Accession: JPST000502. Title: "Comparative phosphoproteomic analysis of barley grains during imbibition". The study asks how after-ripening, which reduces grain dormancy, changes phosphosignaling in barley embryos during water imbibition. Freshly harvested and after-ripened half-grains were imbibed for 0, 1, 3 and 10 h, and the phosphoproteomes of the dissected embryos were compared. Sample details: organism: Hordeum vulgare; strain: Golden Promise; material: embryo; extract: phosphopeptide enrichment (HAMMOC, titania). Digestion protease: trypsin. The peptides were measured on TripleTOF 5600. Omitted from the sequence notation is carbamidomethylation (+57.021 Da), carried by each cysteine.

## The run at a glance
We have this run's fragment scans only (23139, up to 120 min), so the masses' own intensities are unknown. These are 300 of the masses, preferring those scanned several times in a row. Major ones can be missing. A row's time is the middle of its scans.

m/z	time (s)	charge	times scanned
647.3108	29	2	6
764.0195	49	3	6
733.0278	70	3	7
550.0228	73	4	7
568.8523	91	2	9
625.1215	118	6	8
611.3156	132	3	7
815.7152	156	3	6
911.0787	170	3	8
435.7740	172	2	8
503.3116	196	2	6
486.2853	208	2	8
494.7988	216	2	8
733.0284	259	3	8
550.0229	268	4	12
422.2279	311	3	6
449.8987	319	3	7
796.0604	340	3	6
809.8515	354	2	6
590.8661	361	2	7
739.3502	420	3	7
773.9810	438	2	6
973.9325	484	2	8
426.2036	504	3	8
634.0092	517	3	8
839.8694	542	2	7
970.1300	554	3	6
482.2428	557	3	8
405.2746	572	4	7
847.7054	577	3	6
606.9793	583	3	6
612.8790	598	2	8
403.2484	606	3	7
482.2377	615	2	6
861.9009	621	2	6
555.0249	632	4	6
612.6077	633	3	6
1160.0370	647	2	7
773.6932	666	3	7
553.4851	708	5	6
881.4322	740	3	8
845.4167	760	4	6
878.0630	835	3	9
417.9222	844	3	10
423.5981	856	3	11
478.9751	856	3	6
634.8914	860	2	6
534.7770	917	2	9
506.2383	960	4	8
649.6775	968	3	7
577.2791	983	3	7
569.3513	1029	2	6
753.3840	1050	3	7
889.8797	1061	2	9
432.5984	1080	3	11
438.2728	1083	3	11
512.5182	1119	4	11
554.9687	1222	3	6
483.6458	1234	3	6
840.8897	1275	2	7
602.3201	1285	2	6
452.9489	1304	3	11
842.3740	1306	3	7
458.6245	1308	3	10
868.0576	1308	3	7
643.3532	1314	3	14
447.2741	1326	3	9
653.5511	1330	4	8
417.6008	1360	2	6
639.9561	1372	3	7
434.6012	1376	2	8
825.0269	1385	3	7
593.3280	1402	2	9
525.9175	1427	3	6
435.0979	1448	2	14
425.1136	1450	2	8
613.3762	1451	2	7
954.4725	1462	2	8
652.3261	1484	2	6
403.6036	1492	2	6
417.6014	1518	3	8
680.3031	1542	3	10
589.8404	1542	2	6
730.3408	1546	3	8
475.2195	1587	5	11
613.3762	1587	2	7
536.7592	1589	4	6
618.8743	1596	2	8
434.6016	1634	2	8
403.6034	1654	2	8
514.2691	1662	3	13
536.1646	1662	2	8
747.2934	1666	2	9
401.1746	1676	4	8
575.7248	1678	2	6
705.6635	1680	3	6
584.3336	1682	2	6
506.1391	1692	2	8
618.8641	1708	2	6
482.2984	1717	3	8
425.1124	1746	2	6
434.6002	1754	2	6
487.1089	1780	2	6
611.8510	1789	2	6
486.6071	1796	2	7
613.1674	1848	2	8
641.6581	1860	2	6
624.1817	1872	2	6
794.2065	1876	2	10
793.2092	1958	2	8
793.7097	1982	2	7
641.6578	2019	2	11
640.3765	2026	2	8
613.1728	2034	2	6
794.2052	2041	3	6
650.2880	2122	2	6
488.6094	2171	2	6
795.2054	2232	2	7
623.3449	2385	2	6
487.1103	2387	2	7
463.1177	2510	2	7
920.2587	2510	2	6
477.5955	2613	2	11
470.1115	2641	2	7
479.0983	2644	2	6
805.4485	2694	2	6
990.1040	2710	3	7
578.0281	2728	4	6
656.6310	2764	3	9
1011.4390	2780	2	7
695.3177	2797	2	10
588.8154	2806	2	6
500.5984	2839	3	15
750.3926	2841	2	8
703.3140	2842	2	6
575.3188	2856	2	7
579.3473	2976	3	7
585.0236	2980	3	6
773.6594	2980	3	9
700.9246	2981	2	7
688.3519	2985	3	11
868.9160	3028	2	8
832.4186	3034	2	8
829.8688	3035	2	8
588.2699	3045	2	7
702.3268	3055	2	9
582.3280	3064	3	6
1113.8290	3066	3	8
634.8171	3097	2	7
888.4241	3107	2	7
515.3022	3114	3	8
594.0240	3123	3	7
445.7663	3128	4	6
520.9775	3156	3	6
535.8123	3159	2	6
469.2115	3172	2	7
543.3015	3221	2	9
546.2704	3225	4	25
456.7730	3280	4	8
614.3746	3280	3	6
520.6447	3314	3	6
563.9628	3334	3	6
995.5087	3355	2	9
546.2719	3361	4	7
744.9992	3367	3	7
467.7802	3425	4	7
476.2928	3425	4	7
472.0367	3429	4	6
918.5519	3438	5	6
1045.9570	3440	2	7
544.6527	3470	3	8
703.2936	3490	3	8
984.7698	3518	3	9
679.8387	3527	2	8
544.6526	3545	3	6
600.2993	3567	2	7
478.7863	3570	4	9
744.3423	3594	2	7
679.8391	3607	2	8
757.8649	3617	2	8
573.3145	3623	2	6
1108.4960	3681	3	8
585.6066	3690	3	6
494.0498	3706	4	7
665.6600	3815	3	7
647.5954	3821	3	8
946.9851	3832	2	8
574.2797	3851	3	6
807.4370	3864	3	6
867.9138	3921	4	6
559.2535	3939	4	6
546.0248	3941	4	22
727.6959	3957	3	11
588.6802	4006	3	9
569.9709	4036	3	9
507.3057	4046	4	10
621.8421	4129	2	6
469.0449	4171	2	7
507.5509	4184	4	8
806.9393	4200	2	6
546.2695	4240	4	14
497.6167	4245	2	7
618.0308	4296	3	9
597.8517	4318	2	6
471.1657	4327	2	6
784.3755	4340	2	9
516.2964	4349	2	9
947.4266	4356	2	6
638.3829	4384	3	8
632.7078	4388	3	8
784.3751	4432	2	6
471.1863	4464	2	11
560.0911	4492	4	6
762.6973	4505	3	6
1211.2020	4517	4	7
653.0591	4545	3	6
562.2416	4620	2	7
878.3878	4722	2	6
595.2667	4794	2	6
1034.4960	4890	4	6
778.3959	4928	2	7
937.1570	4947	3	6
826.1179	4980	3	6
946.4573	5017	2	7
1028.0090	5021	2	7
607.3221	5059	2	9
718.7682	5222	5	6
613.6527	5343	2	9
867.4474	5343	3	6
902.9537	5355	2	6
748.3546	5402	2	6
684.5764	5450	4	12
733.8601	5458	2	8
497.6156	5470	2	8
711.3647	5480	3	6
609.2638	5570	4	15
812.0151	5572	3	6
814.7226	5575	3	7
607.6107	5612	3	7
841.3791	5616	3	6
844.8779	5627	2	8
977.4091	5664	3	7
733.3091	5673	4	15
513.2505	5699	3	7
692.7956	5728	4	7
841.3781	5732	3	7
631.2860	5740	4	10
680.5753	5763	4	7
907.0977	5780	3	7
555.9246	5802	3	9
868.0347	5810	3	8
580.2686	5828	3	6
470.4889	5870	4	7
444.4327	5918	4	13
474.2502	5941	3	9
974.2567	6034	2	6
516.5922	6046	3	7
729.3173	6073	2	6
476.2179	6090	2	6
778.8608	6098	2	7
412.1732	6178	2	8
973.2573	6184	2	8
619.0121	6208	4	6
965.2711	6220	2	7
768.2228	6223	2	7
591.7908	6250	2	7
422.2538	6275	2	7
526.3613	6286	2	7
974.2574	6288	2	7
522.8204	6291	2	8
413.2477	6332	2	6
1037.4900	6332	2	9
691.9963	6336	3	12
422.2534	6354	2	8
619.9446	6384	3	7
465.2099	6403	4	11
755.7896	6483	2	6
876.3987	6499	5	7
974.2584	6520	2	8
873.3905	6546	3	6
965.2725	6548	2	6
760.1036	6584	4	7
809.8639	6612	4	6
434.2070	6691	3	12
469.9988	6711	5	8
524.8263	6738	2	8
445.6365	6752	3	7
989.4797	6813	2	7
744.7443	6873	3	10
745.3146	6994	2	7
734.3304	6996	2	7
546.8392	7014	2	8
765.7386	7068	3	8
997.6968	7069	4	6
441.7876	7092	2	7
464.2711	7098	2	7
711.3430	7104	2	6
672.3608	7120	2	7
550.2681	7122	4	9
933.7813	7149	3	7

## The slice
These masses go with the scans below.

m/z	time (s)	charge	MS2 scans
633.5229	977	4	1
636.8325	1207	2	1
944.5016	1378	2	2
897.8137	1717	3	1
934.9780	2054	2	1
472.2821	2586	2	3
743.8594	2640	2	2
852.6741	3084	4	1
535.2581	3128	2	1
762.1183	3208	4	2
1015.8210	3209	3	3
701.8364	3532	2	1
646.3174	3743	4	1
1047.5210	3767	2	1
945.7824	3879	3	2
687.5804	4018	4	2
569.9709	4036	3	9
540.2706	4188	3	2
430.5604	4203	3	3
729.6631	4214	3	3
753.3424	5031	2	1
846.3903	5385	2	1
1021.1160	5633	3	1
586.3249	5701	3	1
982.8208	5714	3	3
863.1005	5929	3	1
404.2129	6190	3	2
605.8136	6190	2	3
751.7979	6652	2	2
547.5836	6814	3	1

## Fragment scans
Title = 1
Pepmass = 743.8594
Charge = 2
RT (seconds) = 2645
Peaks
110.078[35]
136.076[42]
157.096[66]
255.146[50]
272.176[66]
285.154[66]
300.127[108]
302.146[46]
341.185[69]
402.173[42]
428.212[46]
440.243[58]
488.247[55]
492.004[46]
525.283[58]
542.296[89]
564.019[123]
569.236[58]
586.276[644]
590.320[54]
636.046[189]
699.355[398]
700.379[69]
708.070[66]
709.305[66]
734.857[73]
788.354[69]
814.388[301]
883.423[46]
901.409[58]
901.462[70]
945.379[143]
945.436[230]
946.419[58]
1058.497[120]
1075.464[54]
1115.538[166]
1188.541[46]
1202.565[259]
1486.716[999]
Best candidate: VGQSGLMDLPGCPR
Est. probability: 99%
Alternative assignments: none in contention
Interpreted peaks:
mz,ion
157.10,b2
255.15,y2-17
272.18,y2
285.15,b3
542.30,b6
586.28,y5
699.36,y6
734.86,prec-18(2+)
788.35,b8
814.39,y7
883.42,b9-18
901.46,b9
945.44,y8
1058.50,y9
1115.54,y10
1202.57,y11
1486.72,prec

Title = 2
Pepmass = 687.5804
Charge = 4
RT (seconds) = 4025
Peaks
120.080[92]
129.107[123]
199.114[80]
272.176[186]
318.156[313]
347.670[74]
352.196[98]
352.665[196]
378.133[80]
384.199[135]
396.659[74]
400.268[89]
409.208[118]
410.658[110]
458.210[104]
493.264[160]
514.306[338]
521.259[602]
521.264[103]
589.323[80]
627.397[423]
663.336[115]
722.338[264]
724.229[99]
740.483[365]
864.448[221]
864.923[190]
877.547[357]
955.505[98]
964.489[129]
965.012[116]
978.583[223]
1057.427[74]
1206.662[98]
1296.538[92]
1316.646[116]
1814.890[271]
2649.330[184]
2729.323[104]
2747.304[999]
Best candidate: RSAS(ph)HNSLSGSDDFDLTHLLNKPR
Est. probability: 50%
Alternative assignments: RS(ph)ASHNSLSGSDDFDLTHLLNKPR, probability 45%
These differ only in where the modification sits.
Interpreted peaks (best match):
mz,ion
120.08,immonium F
272.18,y2
318.16,b6-98(2+)
352.20,int(LTH)
378.13,int(DDF)
384.20,b4-98
400.27,y3
410.66,b7(2+)
514.31,y4
521.26,b5-98
627.40,y5
722.34,b7-98
740.48,y6
864.45,y15(2+)
877.55,y7
955.51,y17-18(2+)
964.49,y17(2+)
978.58,y8
1296.54,b13-98
1814.89,y16
2747.30,prec

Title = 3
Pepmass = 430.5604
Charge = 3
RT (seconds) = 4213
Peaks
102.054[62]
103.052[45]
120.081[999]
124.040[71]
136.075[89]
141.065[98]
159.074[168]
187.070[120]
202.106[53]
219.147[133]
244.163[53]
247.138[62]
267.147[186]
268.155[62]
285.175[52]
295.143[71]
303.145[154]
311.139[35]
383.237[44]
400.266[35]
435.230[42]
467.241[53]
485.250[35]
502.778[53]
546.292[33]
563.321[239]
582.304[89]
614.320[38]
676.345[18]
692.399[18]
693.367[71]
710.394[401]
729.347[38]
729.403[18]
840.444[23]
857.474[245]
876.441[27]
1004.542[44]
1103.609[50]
Best candidate: GEVFFFYRPK
Est. probability: 99%
Alternative assignments: none in contention
Interpreted peaks:
mz,ion
102.05,immonium E
120.08,immonium F
136.08,immonium Y
159.07,a2
187.07,b2
244.16,y2
267.15,int(FF-28)
295.14,int(FF)
311.14,int(FY)
383.24,y3-17
400.27,y3
467.24,int(FYR)
502.78,y7(2+)
563.32,y4
693.37,y5-17
710.39,y5
840.44,y6-17
857.47,y6
1004.54,y7
1103.61,y8

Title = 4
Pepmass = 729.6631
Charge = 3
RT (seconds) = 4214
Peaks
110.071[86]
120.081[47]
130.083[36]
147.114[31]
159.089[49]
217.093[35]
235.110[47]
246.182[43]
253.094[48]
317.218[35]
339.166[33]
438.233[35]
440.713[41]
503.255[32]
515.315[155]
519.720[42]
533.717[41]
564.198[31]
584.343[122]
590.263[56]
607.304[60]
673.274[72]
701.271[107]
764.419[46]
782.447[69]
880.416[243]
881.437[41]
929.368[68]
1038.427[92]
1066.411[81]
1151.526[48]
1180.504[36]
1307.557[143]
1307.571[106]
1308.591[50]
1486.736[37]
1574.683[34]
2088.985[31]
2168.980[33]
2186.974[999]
Best candidate: FDWDHPMHLQPTS(ph)PTAVK
Est. probability: 95%
Alternative assignments: none in contention
Interpreted peaks:
mz,ion
110.07,immonium H
120.08,immonium F
147.11,y1
159.09,immonium W
235.11,a2
246.18,y2
253.09,int(DH)
317.22,y3
440.71,y8(2+)
515.32,y5
533.72,b8(2+)
564.20,b4
584.34,y6-98
590.26,b9(2+)
607.30,int(PMHLQ)
673.27,a5
701.27,b5
782.45,y8-98
880.42,y8
929.37,b7
1038.43,a8
1066.41,b8
1307.56,b10
1486.74,y13
1574.68,b13-98
2186.97,prec

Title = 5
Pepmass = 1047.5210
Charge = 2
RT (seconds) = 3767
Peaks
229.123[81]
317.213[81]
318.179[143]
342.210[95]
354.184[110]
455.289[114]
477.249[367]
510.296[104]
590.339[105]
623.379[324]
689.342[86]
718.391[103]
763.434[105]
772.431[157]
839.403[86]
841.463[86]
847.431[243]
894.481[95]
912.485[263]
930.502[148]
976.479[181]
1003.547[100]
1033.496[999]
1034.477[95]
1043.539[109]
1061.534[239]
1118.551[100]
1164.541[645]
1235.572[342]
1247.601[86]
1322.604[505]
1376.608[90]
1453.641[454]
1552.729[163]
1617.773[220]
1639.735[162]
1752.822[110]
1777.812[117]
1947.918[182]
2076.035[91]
Best candidate: DLILSVMSAMGEEQICAVK
Est. probability: 99%
Alternative assignments: none in contention
Interpreted peaks:
mz,ion
229.12,b2
317.21,y3
455.29,b4
477.25,y4
590.34,y5
623.38,b6-18
718.39,y6
772.43,b7
841.46,b8-18
847.43,y7
912.49,b9-18
930.50,b9
976.48,y8
1033.50,y9
1043.54,b10-18
1061.53,b10
1118.55,b11
1164.54,y10
1235.57,y11
1247.60,b12
1322.60,y12
1453.64,y13
1552.73,y14
1617.77,b15
1639.74,y15
1752.82,y16
1777.81,b16
1947.92,b18

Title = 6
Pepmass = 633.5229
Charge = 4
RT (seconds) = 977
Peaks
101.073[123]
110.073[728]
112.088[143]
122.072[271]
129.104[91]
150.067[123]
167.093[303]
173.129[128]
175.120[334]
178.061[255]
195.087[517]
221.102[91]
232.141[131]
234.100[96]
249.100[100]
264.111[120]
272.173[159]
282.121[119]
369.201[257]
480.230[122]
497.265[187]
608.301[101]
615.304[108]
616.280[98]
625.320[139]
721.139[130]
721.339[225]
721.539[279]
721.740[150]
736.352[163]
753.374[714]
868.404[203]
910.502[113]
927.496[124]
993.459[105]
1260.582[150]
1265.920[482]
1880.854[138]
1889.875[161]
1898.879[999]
Best candidate: no reliable match

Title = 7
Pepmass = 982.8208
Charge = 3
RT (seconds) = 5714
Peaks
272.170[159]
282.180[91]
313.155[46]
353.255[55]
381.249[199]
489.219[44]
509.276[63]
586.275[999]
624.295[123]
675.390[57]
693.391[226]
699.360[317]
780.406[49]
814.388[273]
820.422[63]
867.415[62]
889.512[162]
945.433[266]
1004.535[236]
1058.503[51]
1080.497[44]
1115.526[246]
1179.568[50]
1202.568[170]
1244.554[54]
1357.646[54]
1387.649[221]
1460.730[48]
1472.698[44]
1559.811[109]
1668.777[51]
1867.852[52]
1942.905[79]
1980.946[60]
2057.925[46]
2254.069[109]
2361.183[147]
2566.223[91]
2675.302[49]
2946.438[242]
Against scan 1, this peptide measures about 1459.74 Da heavier. Shared peaks include that scan's y2, y5, y6, y7, y8, y9, y10 and y11. Shifted by that mass: scan 1's b9 to 2361.18 (b24 here).
Best candidate: ALPVPSQPVDPSTGNVGQSGLMDLPGCPR
Est. probability: 99%
Alternative assignments: none in contention
Interpreted peaks:
mz,ion
272.17,y2
282.18,b3
353.26,a4
381.25,b4
489.22,y4
586.28,y5
624.30,int(PSQPVD)
675.39,b7-18
693.39,b7
699.36,y6
814.39,y7
889.51,b9
945.43,y8
1004.54,b10
1058.50,y9
1115.53,y10
1202.57,y11
1387.65,y13
1460.73,b15
1559.81,b16
1942.91,y19
2057.93,y20
2254.07,y22
2361.18,b24
2566.22,y25
2675.30,b27
2946.44,prec

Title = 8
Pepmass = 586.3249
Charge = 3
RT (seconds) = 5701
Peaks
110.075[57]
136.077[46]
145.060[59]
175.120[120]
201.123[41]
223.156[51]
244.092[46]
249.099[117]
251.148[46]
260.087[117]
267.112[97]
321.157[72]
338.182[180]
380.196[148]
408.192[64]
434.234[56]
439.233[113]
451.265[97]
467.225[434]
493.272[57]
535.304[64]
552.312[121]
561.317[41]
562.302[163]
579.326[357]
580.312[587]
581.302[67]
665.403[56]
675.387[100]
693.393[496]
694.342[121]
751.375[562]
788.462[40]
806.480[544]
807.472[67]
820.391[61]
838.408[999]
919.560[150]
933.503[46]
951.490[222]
Best candidate: SIEHILILSGDQLYR
Est. probability: 99%
Alternative assignments: none in contention
Interpreted peaks:
mz,ion
136.08,immonium Y
145.06,int(SG)
175.12,y1
201.12,b2
244.09,int(DQ)
260.09,int(SGD)
321.16,y2-17
338.18,y2
380.20,int(IEH)
434.23,y3-17
439.23,a4
451.27,y3
467.23,b4
552.31,a5
561.32,y4-18
562.30,b5-18
579.33,y4
580.31,b5
665.40,a6
675.39,b6-18
693.39,b6
751.38,y6
788.46,b7-18
806.48,b7
820.39,y7-18
838.41,y7
919.56,b8
951.49,y8

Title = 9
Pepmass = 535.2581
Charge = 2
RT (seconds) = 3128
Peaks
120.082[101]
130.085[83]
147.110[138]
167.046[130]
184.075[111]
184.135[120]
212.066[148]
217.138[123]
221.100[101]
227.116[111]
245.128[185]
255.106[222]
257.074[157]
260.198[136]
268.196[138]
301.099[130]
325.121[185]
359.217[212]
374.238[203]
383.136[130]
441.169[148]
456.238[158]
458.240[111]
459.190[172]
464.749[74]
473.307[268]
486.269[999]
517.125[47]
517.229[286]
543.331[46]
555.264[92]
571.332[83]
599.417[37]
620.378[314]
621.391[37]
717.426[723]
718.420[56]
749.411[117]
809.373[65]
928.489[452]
Best candidate: AS(ph)NPFVNLK
Est. probability: 99%
Alternative assignments: none in contention
Interpreted peaks:
mz,ion
120.08,immonium F
130.09,y1-17
245.13,int(PF)
255.11,b3-98
260.20,y2
359.22,y6(2+)
374.24,y3
458.24,int(NPFV)
473.31,y4
486.27,prec-98(2+)
620.38,y5
717.43,y6

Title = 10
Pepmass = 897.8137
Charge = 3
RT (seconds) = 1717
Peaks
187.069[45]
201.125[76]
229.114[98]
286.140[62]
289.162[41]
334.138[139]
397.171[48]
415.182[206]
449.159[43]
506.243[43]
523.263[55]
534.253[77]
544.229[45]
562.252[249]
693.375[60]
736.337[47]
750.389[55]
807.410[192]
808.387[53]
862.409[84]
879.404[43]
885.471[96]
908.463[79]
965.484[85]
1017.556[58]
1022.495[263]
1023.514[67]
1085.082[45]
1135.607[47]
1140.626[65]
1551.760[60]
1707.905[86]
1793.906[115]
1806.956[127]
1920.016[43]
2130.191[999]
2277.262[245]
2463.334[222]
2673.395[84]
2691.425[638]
Best candidate: DIGEFPLIVRPAFTLGGTGGGIAYNR
Est. probability: 99%
Alternative assignments: none in contention
Interpreted peaks:
mz,ion
201.13,a2
229.11,b2
286.14,b3
289.16,y2
334.14,int(GEF)
397.17,b4-18
415.18,b4
506.24,y4-17
523.26,y4
534.25,a5
562.25,b5
693.38,y6
750.39,y7
807.41,y8
885.47,b8
908.46,y9
965.48,y10
1022.50,y11
1085.08,b22(2+)
1135.61,y12
1140.63,b10
1707.91,y17
1806.96,y18
1920.02,y19
2130.19,y21
2277.26,y22
2463.33,y24
2691.43,prec

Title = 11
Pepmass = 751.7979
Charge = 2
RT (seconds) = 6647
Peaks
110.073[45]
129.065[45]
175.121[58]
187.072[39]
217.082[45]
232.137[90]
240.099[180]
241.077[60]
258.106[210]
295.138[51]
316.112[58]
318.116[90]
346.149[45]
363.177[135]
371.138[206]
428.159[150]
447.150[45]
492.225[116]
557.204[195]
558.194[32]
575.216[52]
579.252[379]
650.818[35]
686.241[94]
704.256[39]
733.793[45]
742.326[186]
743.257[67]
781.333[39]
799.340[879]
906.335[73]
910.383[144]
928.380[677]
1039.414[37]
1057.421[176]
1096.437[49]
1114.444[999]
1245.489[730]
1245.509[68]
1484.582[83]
Best candidate: EQMGEEGYSEMGR
Est. probability: 99%
Alternative assignments: none in contention
Interpreted peaks:
mz,ion
175.12,y1
187.07,int(GE)
217.08,int(SE)
232.14,y2
240.10,b2-18
241.08,b2-17
258.11,b2
316.11,int(GEE)
346.15,y3-17
363.18,y3
371.14,b3-18
428.16,b4-18
492.23,y4
557.20,b5-18
558.19,b5-17
575.22,b5
579.25,y5
686.24,b6-18
704.26,b6
742.33,y6
743.26,b7-18
781.33,y7-18
799.34,y7
906.34,b8-18
910.38,y8-18
928.38,y8
1039.41,y9-18
1057.42,y9
1096.44,y10-18
1114.44,y10
1245.49,y11

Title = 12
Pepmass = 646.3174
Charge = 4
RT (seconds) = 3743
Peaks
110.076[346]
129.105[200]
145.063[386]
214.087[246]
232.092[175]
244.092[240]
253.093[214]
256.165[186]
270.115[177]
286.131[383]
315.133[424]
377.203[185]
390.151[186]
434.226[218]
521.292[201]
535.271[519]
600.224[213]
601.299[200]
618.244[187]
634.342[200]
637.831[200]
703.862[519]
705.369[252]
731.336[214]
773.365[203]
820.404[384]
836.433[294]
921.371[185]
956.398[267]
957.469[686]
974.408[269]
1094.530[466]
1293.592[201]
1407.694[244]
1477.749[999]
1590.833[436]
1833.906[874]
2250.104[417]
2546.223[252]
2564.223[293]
Best candidate: SGSTTDSLGDALALAQHHDAVTGTEK
Est. probability: 90%
Alternative assignments: none in contention
Interpreted peaks:
mz,ion
145.06,b2
232.09,b3
244.09,int(GDA)
253.09,int(HD)
256.17,int(ALA)
315.13,b4-18
377.20,y3
390.15,int(HHD)
434.23,y4
535.27,y5
618.24,b7-18
634.34,y6
703.86,y13(2+)
705.37,y7
820.40,y8
921.37,b10
957.47,y9
974.41,b11-18
1094.53,y10
1477.75,y14
1590.83,y15
1833.91,y18
2250.10,y22

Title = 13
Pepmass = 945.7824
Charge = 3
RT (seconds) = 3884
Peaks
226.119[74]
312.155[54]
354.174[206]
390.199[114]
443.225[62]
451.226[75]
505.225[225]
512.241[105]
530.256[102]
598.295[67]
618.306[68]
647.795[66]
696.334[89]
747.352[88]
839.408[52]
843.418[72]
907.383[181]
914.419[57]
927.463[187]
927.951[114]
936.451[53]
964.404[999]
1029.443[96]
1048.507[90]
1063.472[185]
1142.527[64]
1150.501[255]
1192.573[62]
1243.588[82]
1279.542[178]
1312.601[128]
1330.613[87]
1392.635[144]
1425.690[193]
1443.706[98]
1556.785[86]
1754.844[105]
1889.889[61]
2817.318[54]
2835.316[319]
Best candidate: LSGNASPSAEDLTSILESVGCEIDNEK
Est. probability: 99%
Alternative assignments: none in contention
Interpreted peaks:
mz,ion
354.17,b4-18
390.20,y3
443.23,b5
505.23,y4
512.24,b6-18
530.26,b6
618.31,y5
696.33,b8-18
747.35,y6
907.38,y7
914.42,b10
964.40,y8
1029.44,b11
1063.47,y9
1142.53,b12
1150.50,y10
1243.59,b13
1279.54,y11
1312.60,b14-18
1330.61,b14
1392.64,y12
1425.69,b15-18
1443.71,b15
1556.79,b16
1754.84,b18-18
2835.32,prec

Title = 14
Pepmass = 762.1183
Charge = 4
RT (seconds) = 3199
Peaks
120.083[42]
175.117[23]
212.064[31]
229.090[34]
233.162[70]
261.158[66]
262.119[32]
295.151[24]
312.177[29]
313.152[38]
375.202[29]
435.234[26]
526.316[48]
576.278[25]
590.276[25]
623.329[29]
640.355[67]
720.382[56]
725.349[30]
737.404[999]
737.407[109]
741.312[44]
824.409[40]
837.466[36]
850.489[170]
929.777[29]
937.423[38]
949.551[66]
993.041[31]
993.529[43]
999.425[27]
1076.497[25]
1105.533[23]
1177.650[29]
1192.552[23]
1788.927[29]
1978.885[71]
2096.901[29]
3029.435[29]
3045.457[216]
Best candidate: IFNNSSGSSS(ph)PVDGRPADEVVLPNTLHR
Est. probability: 55%
Alternative assignments: IFNNSS(ph)GSSSPVDGRPADEVVLPNTLHR, probability 15%; IFNNSSGS(ph)SSPVDGRPADEVVLPNTLHR, probability 15%; IFNNSSGSS(ph)SPVDGRPADEVVLPNTLHR, probability 10%
These differ only in where the modification sits.
Interpreted peaks (best match):
mz,ion
120.08,immonium F
175.12,y1
233.16,a2
261.16,b2
262.12,int(FN)
295.15,y2-17
312.18,y2
313.15,int(PNT)
375.20,b3
526.32,y4
576.28,b5
623.33,y5-17
640.36,y5
720.38,y6-17
737.40,y6
837.47,y15(2+)
850.49,y7
949.55,y8
993.04,y18(2+)
999.43,b19(2+)
1177.65,y10
1788.93,y16
2096.90,b20
3045.46,prec

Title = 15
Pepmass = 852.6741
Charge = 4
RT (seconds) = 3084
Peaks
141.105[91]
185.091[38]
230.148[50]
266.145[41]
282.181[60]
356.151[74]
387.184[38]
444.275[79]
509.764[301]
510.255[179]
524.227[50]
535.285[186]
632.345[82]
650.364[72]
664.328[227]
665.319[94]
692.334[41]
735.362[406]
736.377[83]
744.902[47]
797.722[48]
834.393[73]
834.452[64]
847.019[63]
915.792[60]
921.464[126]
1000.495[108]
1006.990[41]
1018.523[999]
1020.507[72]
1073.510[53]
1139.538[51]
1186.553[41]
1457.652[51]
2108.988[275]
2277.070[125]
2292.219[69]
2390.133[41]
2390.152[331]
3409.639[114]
Best candidate: LTTKPSESLY(ph)EQKPEEPAPALPSVAESTTAR
Est. probability: 60%
Alternative assignments: LTTKPSES(ph)LYEQKPEEPAPALPSVAESTTAR, probability 10%; LTTKPS(ph)ESLYEQKPEEPAPALPSVAESTTAR, probability 10%; something else, probability 20%
These differ only in where the modification sits.
Interpreted peaks (best match):
mz,ion
185.09,int(PS)
282.18,int(PAL)
444.28,b4
509.76,y10(2+)
535.29,y5
664.33,y6
735.36,y7
921.46,y9
1000.50,y10-18
1018.52,y10
1457.65,b12
2108.99,b18
2277.07,b20
2390.15,b21

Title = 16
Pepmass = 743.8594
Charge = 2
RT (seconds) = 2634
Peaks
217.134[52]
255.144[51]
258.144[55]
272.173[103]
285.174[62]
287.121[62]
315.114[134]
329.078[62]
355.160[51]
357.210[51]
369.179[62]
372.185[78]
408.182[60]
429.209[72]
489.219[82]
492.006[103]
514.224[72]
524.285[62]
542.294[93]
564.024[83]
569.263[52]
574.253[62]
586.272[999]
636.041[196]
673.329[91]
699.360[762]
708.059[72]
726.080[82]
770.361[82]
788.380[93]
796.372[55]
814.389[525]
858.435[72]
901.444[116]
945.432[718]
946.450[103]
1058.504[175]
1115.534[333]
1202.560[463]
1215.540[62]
The same precursor as scan 1 and at about the same time. Recurring here: scan 1's y2, y5, y6, y7, y8, y9, y10 and y11.
Best candidate: VGQSGLMDLPGCPR
Est. probability: 99%
Alternative assignments: none in contention
Interpreted peaks:
mz,ion
255.14,y2-17
258.14,int(SGL)
272.17,y2
315.11,int(PGC)
355.16,b4-17
372.19,b4
429.21,b5
489.22,y4
524.29,b6-18
542.29,b6
586.27,y5
673.33,b7
699.36,y6
770.36,b8-18
796.37,y7-18
814.39,y7
901.44,b9
945.43,y8
1058.50,y9
1115.53,y10
1202.56,y11
1215.54,b12

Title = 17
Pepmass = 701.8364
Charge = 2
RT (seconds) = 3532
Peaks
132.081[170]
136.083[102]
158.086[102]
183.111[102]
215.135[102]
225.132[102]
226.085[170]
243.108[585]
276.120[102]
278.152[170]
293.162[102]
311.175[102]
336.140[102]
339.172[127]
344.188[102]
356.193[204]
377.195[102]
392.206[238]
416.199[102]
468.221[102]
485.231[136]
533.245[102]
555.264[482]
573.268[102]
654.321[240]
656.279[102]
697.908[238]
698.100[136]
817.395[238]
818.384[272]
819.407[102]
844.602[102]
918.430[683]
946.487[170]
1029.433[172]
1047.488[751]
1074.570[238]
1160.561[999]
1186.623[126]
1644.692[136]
Best candidate: NQLETYVYNMK
Est. probability: 99%
Alternative assignments: none in contention
Interpreted peaks:
mz,ion
226.09,b2-17
243.11,b2
278.15,y2
339.17,b3-17
356.19,b3
485.23,b4
555.26,y4
654.32,y5
817.40,y6
918.43,y7
1047.49,y8
1160.56,y9

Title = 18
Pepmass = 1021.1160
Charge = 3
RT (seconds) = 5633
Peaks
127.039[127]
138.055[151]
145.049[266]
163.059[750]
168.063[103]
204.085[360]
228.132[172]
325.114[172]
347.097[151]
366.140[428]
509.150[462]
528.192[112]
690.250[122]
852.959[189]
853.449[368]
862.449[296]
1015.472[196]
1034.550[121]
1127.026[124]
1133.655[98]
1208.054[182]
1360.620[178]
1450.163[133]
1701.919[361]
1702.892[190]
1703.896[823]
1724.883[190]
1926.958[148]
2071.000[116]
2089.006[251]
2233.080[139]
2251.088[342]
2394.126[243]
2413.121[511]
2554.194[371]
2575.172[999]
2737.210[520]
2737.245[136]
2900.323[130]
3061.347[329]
Best candidate: no peptide assigned

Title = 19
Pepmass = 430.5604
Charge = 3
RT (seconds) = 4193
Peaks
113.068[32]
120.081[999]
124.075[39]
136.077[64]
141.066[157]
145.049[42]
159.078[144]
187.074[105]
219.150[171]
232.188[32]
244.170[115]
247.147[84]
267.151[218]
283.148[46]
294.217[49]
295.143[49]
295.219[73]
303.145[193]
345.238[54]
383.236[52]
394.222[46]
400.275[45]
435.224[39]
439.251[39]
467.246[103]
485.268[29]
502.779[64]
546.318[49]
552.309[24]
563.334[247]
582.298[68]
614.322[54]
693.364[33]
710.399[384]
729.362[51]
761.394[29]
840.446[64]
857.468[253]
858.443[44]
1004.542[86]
Same precursor as scan 3 and at about the same time. The peaks in common include scan 3's b2, y2, y3, y4, y5, y6, y7 and y7(2+).
Best candidate: GEVFFFYRPK
Est. probability: 99%
Alternative assignments: none in contention
Interpreted peaks:
mz,ion
120.08,immonium F
136.08,immonium Y
159.08,a2
187.07,b2
219.15,int(VF-28)
244.17,y2
247.15,int(VF)
383.24,y3-17
400.28,y3
467.25,int(FYR)
502.78,y7(2+)
546.32,y4-17
552.31,y8(2+)
563.33,y4
693.36,y5-17
710.40,y5
840.45,y6-17
857.47,y6
1004.54,y7

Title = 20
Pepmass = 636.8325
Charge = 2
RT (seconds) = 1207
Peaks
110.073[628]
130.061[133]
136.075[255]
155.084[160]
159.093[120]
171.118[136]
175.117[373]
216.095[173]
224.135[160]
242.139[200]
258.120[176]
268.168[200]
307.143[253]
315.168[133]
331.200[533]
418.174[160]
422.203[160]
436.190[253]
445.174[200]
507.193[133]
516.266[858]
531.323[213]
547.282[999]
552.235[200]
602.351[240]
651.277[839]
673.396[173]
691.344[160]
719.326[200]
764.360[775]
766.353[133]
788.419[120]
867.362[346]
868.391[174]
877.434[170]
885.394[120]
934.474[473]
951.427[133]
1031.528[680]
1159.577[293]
Best candidate: IGAPGILSQECK
Est. probability: 99%
Alternative assignments: none in contention
Interpreted peaks:
mz,ion
224.14,b3-18
268.17,int(PGI)
307.14,y2
418.17,y3-18
436.19,y3
516.27,y9(2+)
651.28,y5
764.36,y6
877.43,y7
934.47,y8
1031.53,y9
1159.58,y11

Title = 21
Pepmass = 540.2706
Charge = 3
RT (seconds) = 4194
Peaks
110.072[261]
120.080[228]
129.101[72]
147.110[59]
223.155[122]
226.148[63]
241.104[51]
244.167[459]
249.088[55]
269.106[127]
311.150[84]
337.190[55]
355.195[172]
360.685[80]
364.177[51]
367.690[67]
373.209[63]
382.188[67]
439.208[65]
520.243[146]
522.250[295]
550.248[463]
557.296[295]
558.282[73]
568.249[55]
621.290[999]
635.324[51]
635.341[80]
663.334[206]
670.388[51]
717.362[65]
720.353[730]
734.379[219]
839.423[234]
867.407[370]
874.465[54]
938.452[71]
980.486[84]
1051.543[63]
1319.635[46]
Best candidate: EGLMHIGFITM(ox)EPK
Est. probability: 99%
Alternative assignments: none in contention
Interpreted peaks:
mz,ion
110.07,immonium H
120.08,immonium F
129.10,y1-18
147.11,y1
244.17,y2
249.09,int(TM(ox))
269.11,int(MH)
311.15,y5(2+)
355.20,y3-18
360.69,b7-18(2+)
367.69,y6(2+)
373.21,y3
382.19,int(LMH)
439.21,int(GLMH)
520.24,y4
550.25,b5-18
568.25,b5
621.29,y5
663.33,b6-18
717.36,y6-17
720.35,b7-18
734.38,y6
867.41,b8-18
874.47,y8-64
938.45,y8
980.49,b9-18
1051.54,y9
1319.64,y11

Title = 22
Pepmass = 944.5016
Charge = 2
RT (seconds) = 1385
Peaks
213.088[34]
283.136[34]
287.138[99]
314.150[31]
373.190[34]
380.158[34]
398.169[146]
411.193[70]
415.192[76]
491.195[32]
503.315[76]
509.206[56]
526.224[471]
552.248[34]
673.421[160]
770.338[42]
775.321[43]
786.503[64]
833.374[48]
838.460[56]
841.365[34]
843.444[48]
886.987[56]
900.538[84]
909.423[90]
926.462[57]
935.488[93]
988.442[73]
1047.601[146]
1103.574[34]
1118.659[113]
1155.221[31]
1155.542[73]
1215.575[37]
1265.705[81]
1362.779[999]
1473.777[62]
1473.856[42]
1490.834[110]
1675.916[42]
Best candidate: DPGQQPFAFNIGLGSVIK
Est. probability: 99%
Alternative assignments: none in contention
Interpreted peaks:
mz,ion
213.09,b2
380.16,b4-18
398.17,b4
503.32,y5
509.21,b5-17
526.22,b5
673.42,y7
770.34,b7
786.50,y8
838.46,y16(2+)
886.99,y17(2+)
900.54,y9
935.49,prec-18(2+)
988.44,b9
1047.60,y10
1118.66,y11
1215.58,b11
1265.71,y12
1362.78,y13
1490.83,y14
1675.92,y16

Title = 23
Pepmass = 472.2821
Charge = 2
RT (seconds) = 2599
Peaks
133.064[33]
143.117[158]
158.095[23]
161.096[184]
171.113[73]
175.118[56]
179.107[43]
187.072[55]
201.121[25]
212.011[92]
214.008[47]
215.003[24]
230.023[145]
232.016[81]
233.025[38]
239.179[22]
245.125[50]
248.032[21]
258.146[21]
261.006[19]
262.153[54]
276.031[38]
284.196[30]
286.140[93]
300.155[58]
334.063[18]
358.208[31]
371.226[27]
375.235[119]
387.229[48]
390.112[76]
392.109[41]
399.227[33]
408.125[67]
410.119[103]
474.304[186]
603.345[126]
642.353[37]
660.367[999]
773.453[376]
Best candidate: GLIGEVISR
Est. probability: 99%
Alternative assignments: none in contention
Interpreted peaks:
mz,ion
143.12,a2
158.10,y1-17
171.11,b2
175.12,y1
187.07,int(GE)
245.13,y2-17
262.15,y2
284.20,b3
286.14,int(GEV)
300.16,int(IGE)
358.21,y3-17
375.24,y3
387.23,y7(2+)
474.30,y4
603.35,y5
642.35,y6-18
660.37,y6
773.45,y7

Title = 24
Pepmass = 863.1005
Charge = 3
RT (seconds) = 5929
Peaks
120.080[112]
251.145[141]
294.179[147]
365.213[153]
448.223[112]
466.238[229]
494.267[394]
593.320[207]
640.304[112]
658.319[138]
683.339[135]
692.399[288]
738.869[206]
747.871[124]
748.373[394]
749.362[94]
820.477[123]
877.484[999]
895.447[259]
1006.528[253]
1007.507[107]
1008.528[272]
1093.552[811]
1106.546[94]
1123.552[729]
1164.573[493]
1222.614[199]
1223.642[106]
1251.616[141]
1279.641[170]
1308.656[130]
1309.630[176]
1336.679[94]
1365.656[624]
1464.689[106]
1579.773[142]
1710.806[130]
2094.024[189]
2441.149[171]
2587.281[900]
Best candidate: LHGGTPANFLDVGGSASEGQVVEAFK
Est. probability: 99%
Alternative assignments: none in contention
Interpreted peaks:
mz,ion
120.08,immonium F
251.15,b2
294.18,y2
365.21,y3
448.22,b9(2+)
466.24,b5
494.27,y4
593.32,y5
658.32,int(PANFLD)
683.34,y14(2+)
692.40,y6
738.87,b16-18(2+)
747.87,b16(2+)
748.37,b8
877.48,y8
895.45,b9
1006.53,y9
1008.53,b10
1093.55,y10
1106.55,b11-17
1123.55,b11
1164.57,y11
1222.61,b12
1251.62,y12
1279.64,b13
1308.66,y13
1336.68,b14
1365.66,y14
1579.77,y16
1710.81,b18
2094.02,b22
2441.15,b25
2587.28,prec

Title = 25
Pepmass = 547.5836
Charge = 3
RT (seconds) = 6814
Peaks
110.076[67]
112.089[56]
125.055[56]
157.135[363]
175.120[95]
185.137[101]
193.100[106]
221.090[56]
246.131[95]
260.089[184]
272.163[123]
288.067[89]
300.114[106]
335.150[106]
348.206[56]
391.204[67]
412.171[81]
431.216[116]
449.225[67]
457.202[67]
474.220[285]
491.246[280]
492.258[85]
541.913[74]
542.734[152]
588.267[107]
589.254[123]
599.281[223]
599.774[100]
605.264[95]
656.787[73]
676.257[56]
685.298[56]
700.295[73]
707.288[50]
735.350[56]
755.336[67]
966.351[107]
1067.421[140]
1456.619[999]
Best candidate: ALSGDLGYEEN(deam)CRR
Est. probability: 98%
Alternative assignments: none in contention
Interpreted peaks:
mz,ion
112.09,immonium R-17
157.14,a2
175.12,y1
246.13,y3(2+)
260.09,int(SGD)
272.16,b3
457.20,y11(3+)
541.91,prec-17(3+)
542.73,y8(2+)
589.25,y4-17
599.28,y9(2+)
656.79,y10(2+)
685.30,y11(2+)
1067.42,y8-17
1456.62,y12

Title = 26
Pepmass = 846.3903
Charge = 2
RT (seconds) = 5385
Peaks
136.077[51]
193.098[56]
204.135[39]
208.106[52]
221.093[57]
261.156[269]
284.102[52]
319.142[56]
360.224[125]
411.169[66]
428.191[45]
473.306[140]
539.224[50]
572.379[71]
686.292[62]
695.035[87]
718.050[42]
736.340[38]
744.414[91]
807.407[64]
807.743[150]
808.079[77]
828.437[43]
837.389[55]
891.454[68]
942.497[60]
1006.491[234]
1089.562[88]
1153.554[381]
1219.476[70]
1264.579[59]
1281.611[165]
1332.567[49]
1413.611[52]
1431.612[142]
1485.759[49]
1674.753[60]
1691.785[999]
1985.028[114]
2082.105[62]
Best candidate: GYW(kyn)QFDM(ox)GDVLVGGK
Est. probability: 90%
Alternative assignments: none in contention
Interpreted peaks:
mz,ion
136.08,immonium Y
193.10,a2
204.14,y2
221.09,b2
261.16,y3
319.14,int(W(kyn)Q)
360.22,y4
411.17,b3
473.31,y5
539.22,b4
572.38,y6
686.29,b5
736.34,y13(2+)
744.41,y8
837.39,prec-18(2+)
891.45,y9
1006.49,y10
1089.56,y11-64
1153.55,y11
1219.48,b10
1264.58,y12-17
1281.61,y12
1332.57,b11
1413.61,b12-18
1431.61,b12

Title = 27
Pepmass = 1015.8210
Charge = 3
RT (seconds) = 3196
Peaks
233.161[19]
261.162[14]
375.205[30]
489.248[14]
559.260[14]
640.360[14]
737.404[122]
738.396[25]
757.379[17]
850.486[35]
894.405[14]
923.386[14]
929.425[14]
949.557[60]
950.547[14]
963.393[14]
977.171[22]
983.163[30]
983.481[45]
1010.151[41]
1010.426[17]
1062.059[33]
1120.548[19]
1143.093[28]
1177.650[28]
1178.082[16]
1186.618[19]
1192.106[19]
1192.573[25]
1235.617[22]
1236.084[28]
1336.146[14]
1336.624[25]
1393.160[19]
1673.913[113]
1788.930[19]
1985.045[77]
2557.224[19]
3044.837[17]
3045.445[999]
Best candidate: IFNNSSGSSS(ph)PVDGRPADEVVLPNTLHR
Est. probability: 85%
Alternative assignments: IFNNSSGS(ph)SSPVDGRPADEVVLPNTLHR, probability 5%
These differ only in where the modification sits.
Interpreted peaks (best match):
mz,ion
233.16,a2
261.16,b2
375.21,b3
489.25,b4
559.26,b5-17
640.36,y5
737.40,y6
850.49,y7
894.41,b9
949.56,y8
983.16,prec-98(3+)
1010.15,prec-17(3+)
1143.09,y22-98(2+)
1177.65,y10
1186.62,y23-98(2+)
1235.62,y23(2+)
1336.15,y25(2+)
1393.16,y26(2+)
1673.91,y15
1788.93,y16
1985.05,y18
2557.22,y24
3045.45,prec

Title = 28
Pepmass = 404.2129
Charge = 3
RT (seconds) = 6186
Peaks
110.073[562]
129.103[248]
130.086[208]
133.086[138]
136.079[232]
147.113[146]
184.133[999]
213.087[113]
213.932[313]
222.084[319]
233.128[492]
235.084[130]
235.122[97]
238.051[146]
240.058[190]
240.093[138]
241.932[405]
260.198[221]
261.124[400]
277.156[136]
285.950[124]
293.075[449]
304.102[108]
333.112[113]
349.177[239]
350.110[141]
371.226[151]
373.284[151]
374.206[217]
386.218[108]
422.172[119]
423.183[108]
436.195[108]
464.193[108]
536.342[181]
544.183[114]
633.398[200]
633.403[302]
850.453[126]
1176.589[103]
Best candidate: NPDNHPYLLK
Est. probability: 99%
Alternative assignments: none in contention
Interpreted peaks:
mz,ion
110.07,immonium H
129.10,y1-18
130.09,y1-17
147.11,y1
260.20,y2
373.28,y3
536.34,y4
633.40,y5

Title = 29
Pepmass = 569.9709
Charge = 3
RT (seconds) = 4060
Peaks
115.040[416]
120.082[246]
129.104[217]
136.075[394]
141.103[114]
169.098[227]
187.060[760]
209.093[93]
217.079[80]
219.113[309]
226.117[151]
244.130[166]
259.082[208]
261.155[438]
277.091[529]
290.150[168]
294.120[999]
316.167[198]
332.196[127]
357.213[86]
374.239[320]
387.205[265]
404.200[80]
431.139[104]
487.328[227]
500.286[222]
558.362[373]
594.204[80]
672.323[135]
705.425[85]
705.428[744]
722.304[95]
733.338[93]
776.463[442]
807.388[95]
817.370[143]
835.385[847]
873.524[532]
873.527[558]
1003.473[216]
Best candidate: IKDEEGYPAFALINK
Est. probability: 99%
Alternative assignments: none in contention
Interpreted peaks:
mz,ion
120.08,immonium F
129.10,y1-18
136.08,immonium Y
141.10,int(PA-28)
169.10,int(PA)
219.11,int(AF)
244.13,y2-17
261.16,y2
290.15,int(AFA)
316.17,int(PAF)
332.20,int(FAL)
357.21,b3
374.24,y3
387.21,int(PAFA)
431.14,int(DEEG)
487.33,y4
500.29,int(PAFAL)
558.36,y5
672.32,b6
705.43,y6
776.46,y7
807.39,a7
817.37,b7-18
835.39,b7
873.52,y8
1003.47,b9

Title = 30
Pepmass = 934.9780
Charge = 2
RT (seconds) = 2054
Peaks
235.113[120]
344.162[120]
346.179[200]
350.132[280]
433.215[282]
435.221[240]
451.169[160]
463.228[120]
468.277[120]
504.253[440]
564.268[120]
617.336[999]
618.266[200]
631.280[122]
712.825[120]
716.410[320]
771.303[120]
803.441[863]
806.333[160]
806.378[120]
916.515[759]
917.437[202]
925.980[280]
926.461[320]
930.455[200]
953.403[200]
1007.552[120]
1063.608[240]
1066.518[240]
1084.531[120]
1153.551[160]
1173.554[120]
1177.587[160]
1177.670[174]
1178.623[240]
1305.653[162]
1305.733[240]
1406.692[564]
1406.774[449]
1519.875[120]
Best candidate: FSDITQNFLSVLASNGR
Est. probability: 99%
Alternative assignments: none in contention
Interpreted peaks:
mz,ion
346.18,y3
350.13,b3
433.22,y4
504.25,y5
564.27,b5
617.34,y6
716.41,y7
803.44,y8
806.38,b7
916.52,y9
925.98,prec-18(2+)
926.46,prec-17(2+)
1063.61,y10
1066.52,b9
1153.55,b10

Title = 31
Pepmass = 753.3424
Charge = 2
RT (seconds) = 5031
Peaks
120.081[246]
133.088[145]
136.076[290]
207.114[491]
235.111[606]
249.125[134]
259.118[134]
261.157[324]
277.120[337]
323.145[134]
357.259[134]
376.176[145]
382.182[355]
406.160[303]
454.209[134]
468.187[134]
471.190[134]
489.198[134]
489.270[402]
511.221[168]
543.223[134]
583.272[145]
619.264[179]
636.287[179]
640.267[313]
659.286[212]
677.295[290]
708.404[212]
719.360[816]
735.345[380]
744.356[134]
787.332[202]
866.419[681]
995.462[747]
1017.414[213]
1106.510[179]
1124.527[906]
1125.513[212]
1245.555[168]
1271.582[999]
Best candidate: AYFEEFTELDNK
Est. probability: 99%
Alternative assignments: none in contention
Interpreted peaks:
mz,ion
120.08,immonium F
136.08,immonium Y
207.11,a2
235.11,b2
249.13,int(FT)
261.16,y2
277.12,int(FE)
376.18,y3
382.18,b3
406.16,int(FEE)
489.27,y4
511.22,b4
636.29,y10(2+)
640.27,b5
719.36,y6
787.33,b6
866.42,y7
995.46,y8
1017.41,b8
1106.51,y9-18
1124.53,y9
1245.56,b10
1271.58,y10

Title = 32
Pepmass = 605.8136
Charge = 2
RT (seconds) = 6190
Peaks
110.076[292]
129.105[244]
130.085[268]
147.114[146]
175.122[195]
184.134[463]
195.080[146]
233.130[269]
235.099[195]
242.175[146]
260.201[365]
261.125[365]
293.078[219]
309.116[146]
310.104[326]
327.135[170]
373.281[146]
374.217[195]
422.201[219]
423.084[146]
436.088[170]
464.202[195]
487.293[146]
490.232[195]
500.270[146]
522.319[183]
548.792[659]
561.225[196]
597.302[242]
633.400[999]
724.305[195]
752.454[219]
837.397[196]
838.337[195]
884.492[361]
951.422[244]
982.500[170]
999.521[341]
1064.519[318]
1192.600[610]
The same neutral mass as scan 28, in a different charge state and at about the same time. Recurring here: scan 28's y1, y2, y3 and y5.
Best candidate: NPDNHPYLLK
Est. probability: 99%
Alternative assignments: none in contention
Interpreted peaks:
mz,ion
130.09,y1-17
147.11,y1
195.08,b2-17
233.13,int(PY-28)
260.20,y2
261.13,int(PY)
309.12,b3-18
310.10,b3-17
327.14,b3
373.28,y3
487.29,int(PYLL)
500.27,y8(2+)
548.79,y9(2+)
597.30,prec-17(2+)
633.40,y5
724.31,int(PDNHPY)
838.34,b7
884.49,y7
951.42,b8
982.50,y8-17
999.52,y8
1064.52,b9

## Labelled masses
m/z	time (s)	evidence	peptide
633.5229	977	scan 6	unknown
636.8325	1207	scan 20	IGAPGILSQECK
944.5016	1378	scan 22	DPGQQPFAFNIGLGSVIK
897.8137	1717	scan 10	DIGEFPLIVRPAFTLGGTGGGIAYNR
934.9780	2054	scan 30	FSDITQNFLSVLASNGR
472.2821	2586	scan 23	GLIGEVISR
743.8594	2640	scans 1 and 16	VGQSGLMDLPGCPR
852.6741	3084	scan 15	LTTKPSESLY(ph)EQKPEEPAPALPSVAESTTAR (site uncertain)
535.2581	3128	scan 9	AS(ph)NPFVNLK
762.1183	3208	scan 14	IFNNSSGSSS(ph)PVDGRPADEVVLPNTLHR (site uncertain)
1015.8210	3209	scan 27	IFNNSSGSSS(ph)PVDGRPADEVVLPNTLHR (site uncertain)
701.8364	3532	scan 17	NQLETYVYNMK
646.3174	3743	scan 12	SGSTTDSLGDALALAQHHDAVTGTEK
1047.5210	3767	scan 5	DLILSVMSAMGEEQICAVK
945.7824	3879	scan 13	LSGNASPSAEDLTSILESVGCEIDNEK
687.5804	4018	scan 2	RSAS(ph)HNSLSGSDDFDLTHLLNKPR (site uncertain)
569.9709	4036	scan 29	IKDEEGYPAFALINK
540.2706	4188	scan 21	EGLMHIGFITM(ox)EPK
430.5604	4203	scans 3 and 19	GEVFFFYRPK
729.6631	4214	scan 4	FDWDHPMHLQPTS(ph)PTAVK
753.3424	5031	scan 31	AYFEEFTELDNK
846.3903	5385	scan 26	GYW(kyn)QFDM(ox)GDVLVGGK
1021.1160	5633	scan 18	unknown
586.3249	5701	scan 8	SIEHILILSGDQLYR
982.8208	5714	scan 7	ALPVPSQPVDPSTGNVGQSGLMDLPGCPR
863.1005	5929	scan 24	LHGGTPANFLDVGGSASEGQVVEAFK
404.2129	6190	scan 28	NPDNHPYLLK
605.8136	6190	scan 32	NPDNHPYLLK
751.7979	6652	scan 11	EQMGEEGYSEMGR
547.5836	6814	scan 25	ALSGDLGYEEN(deam)CRR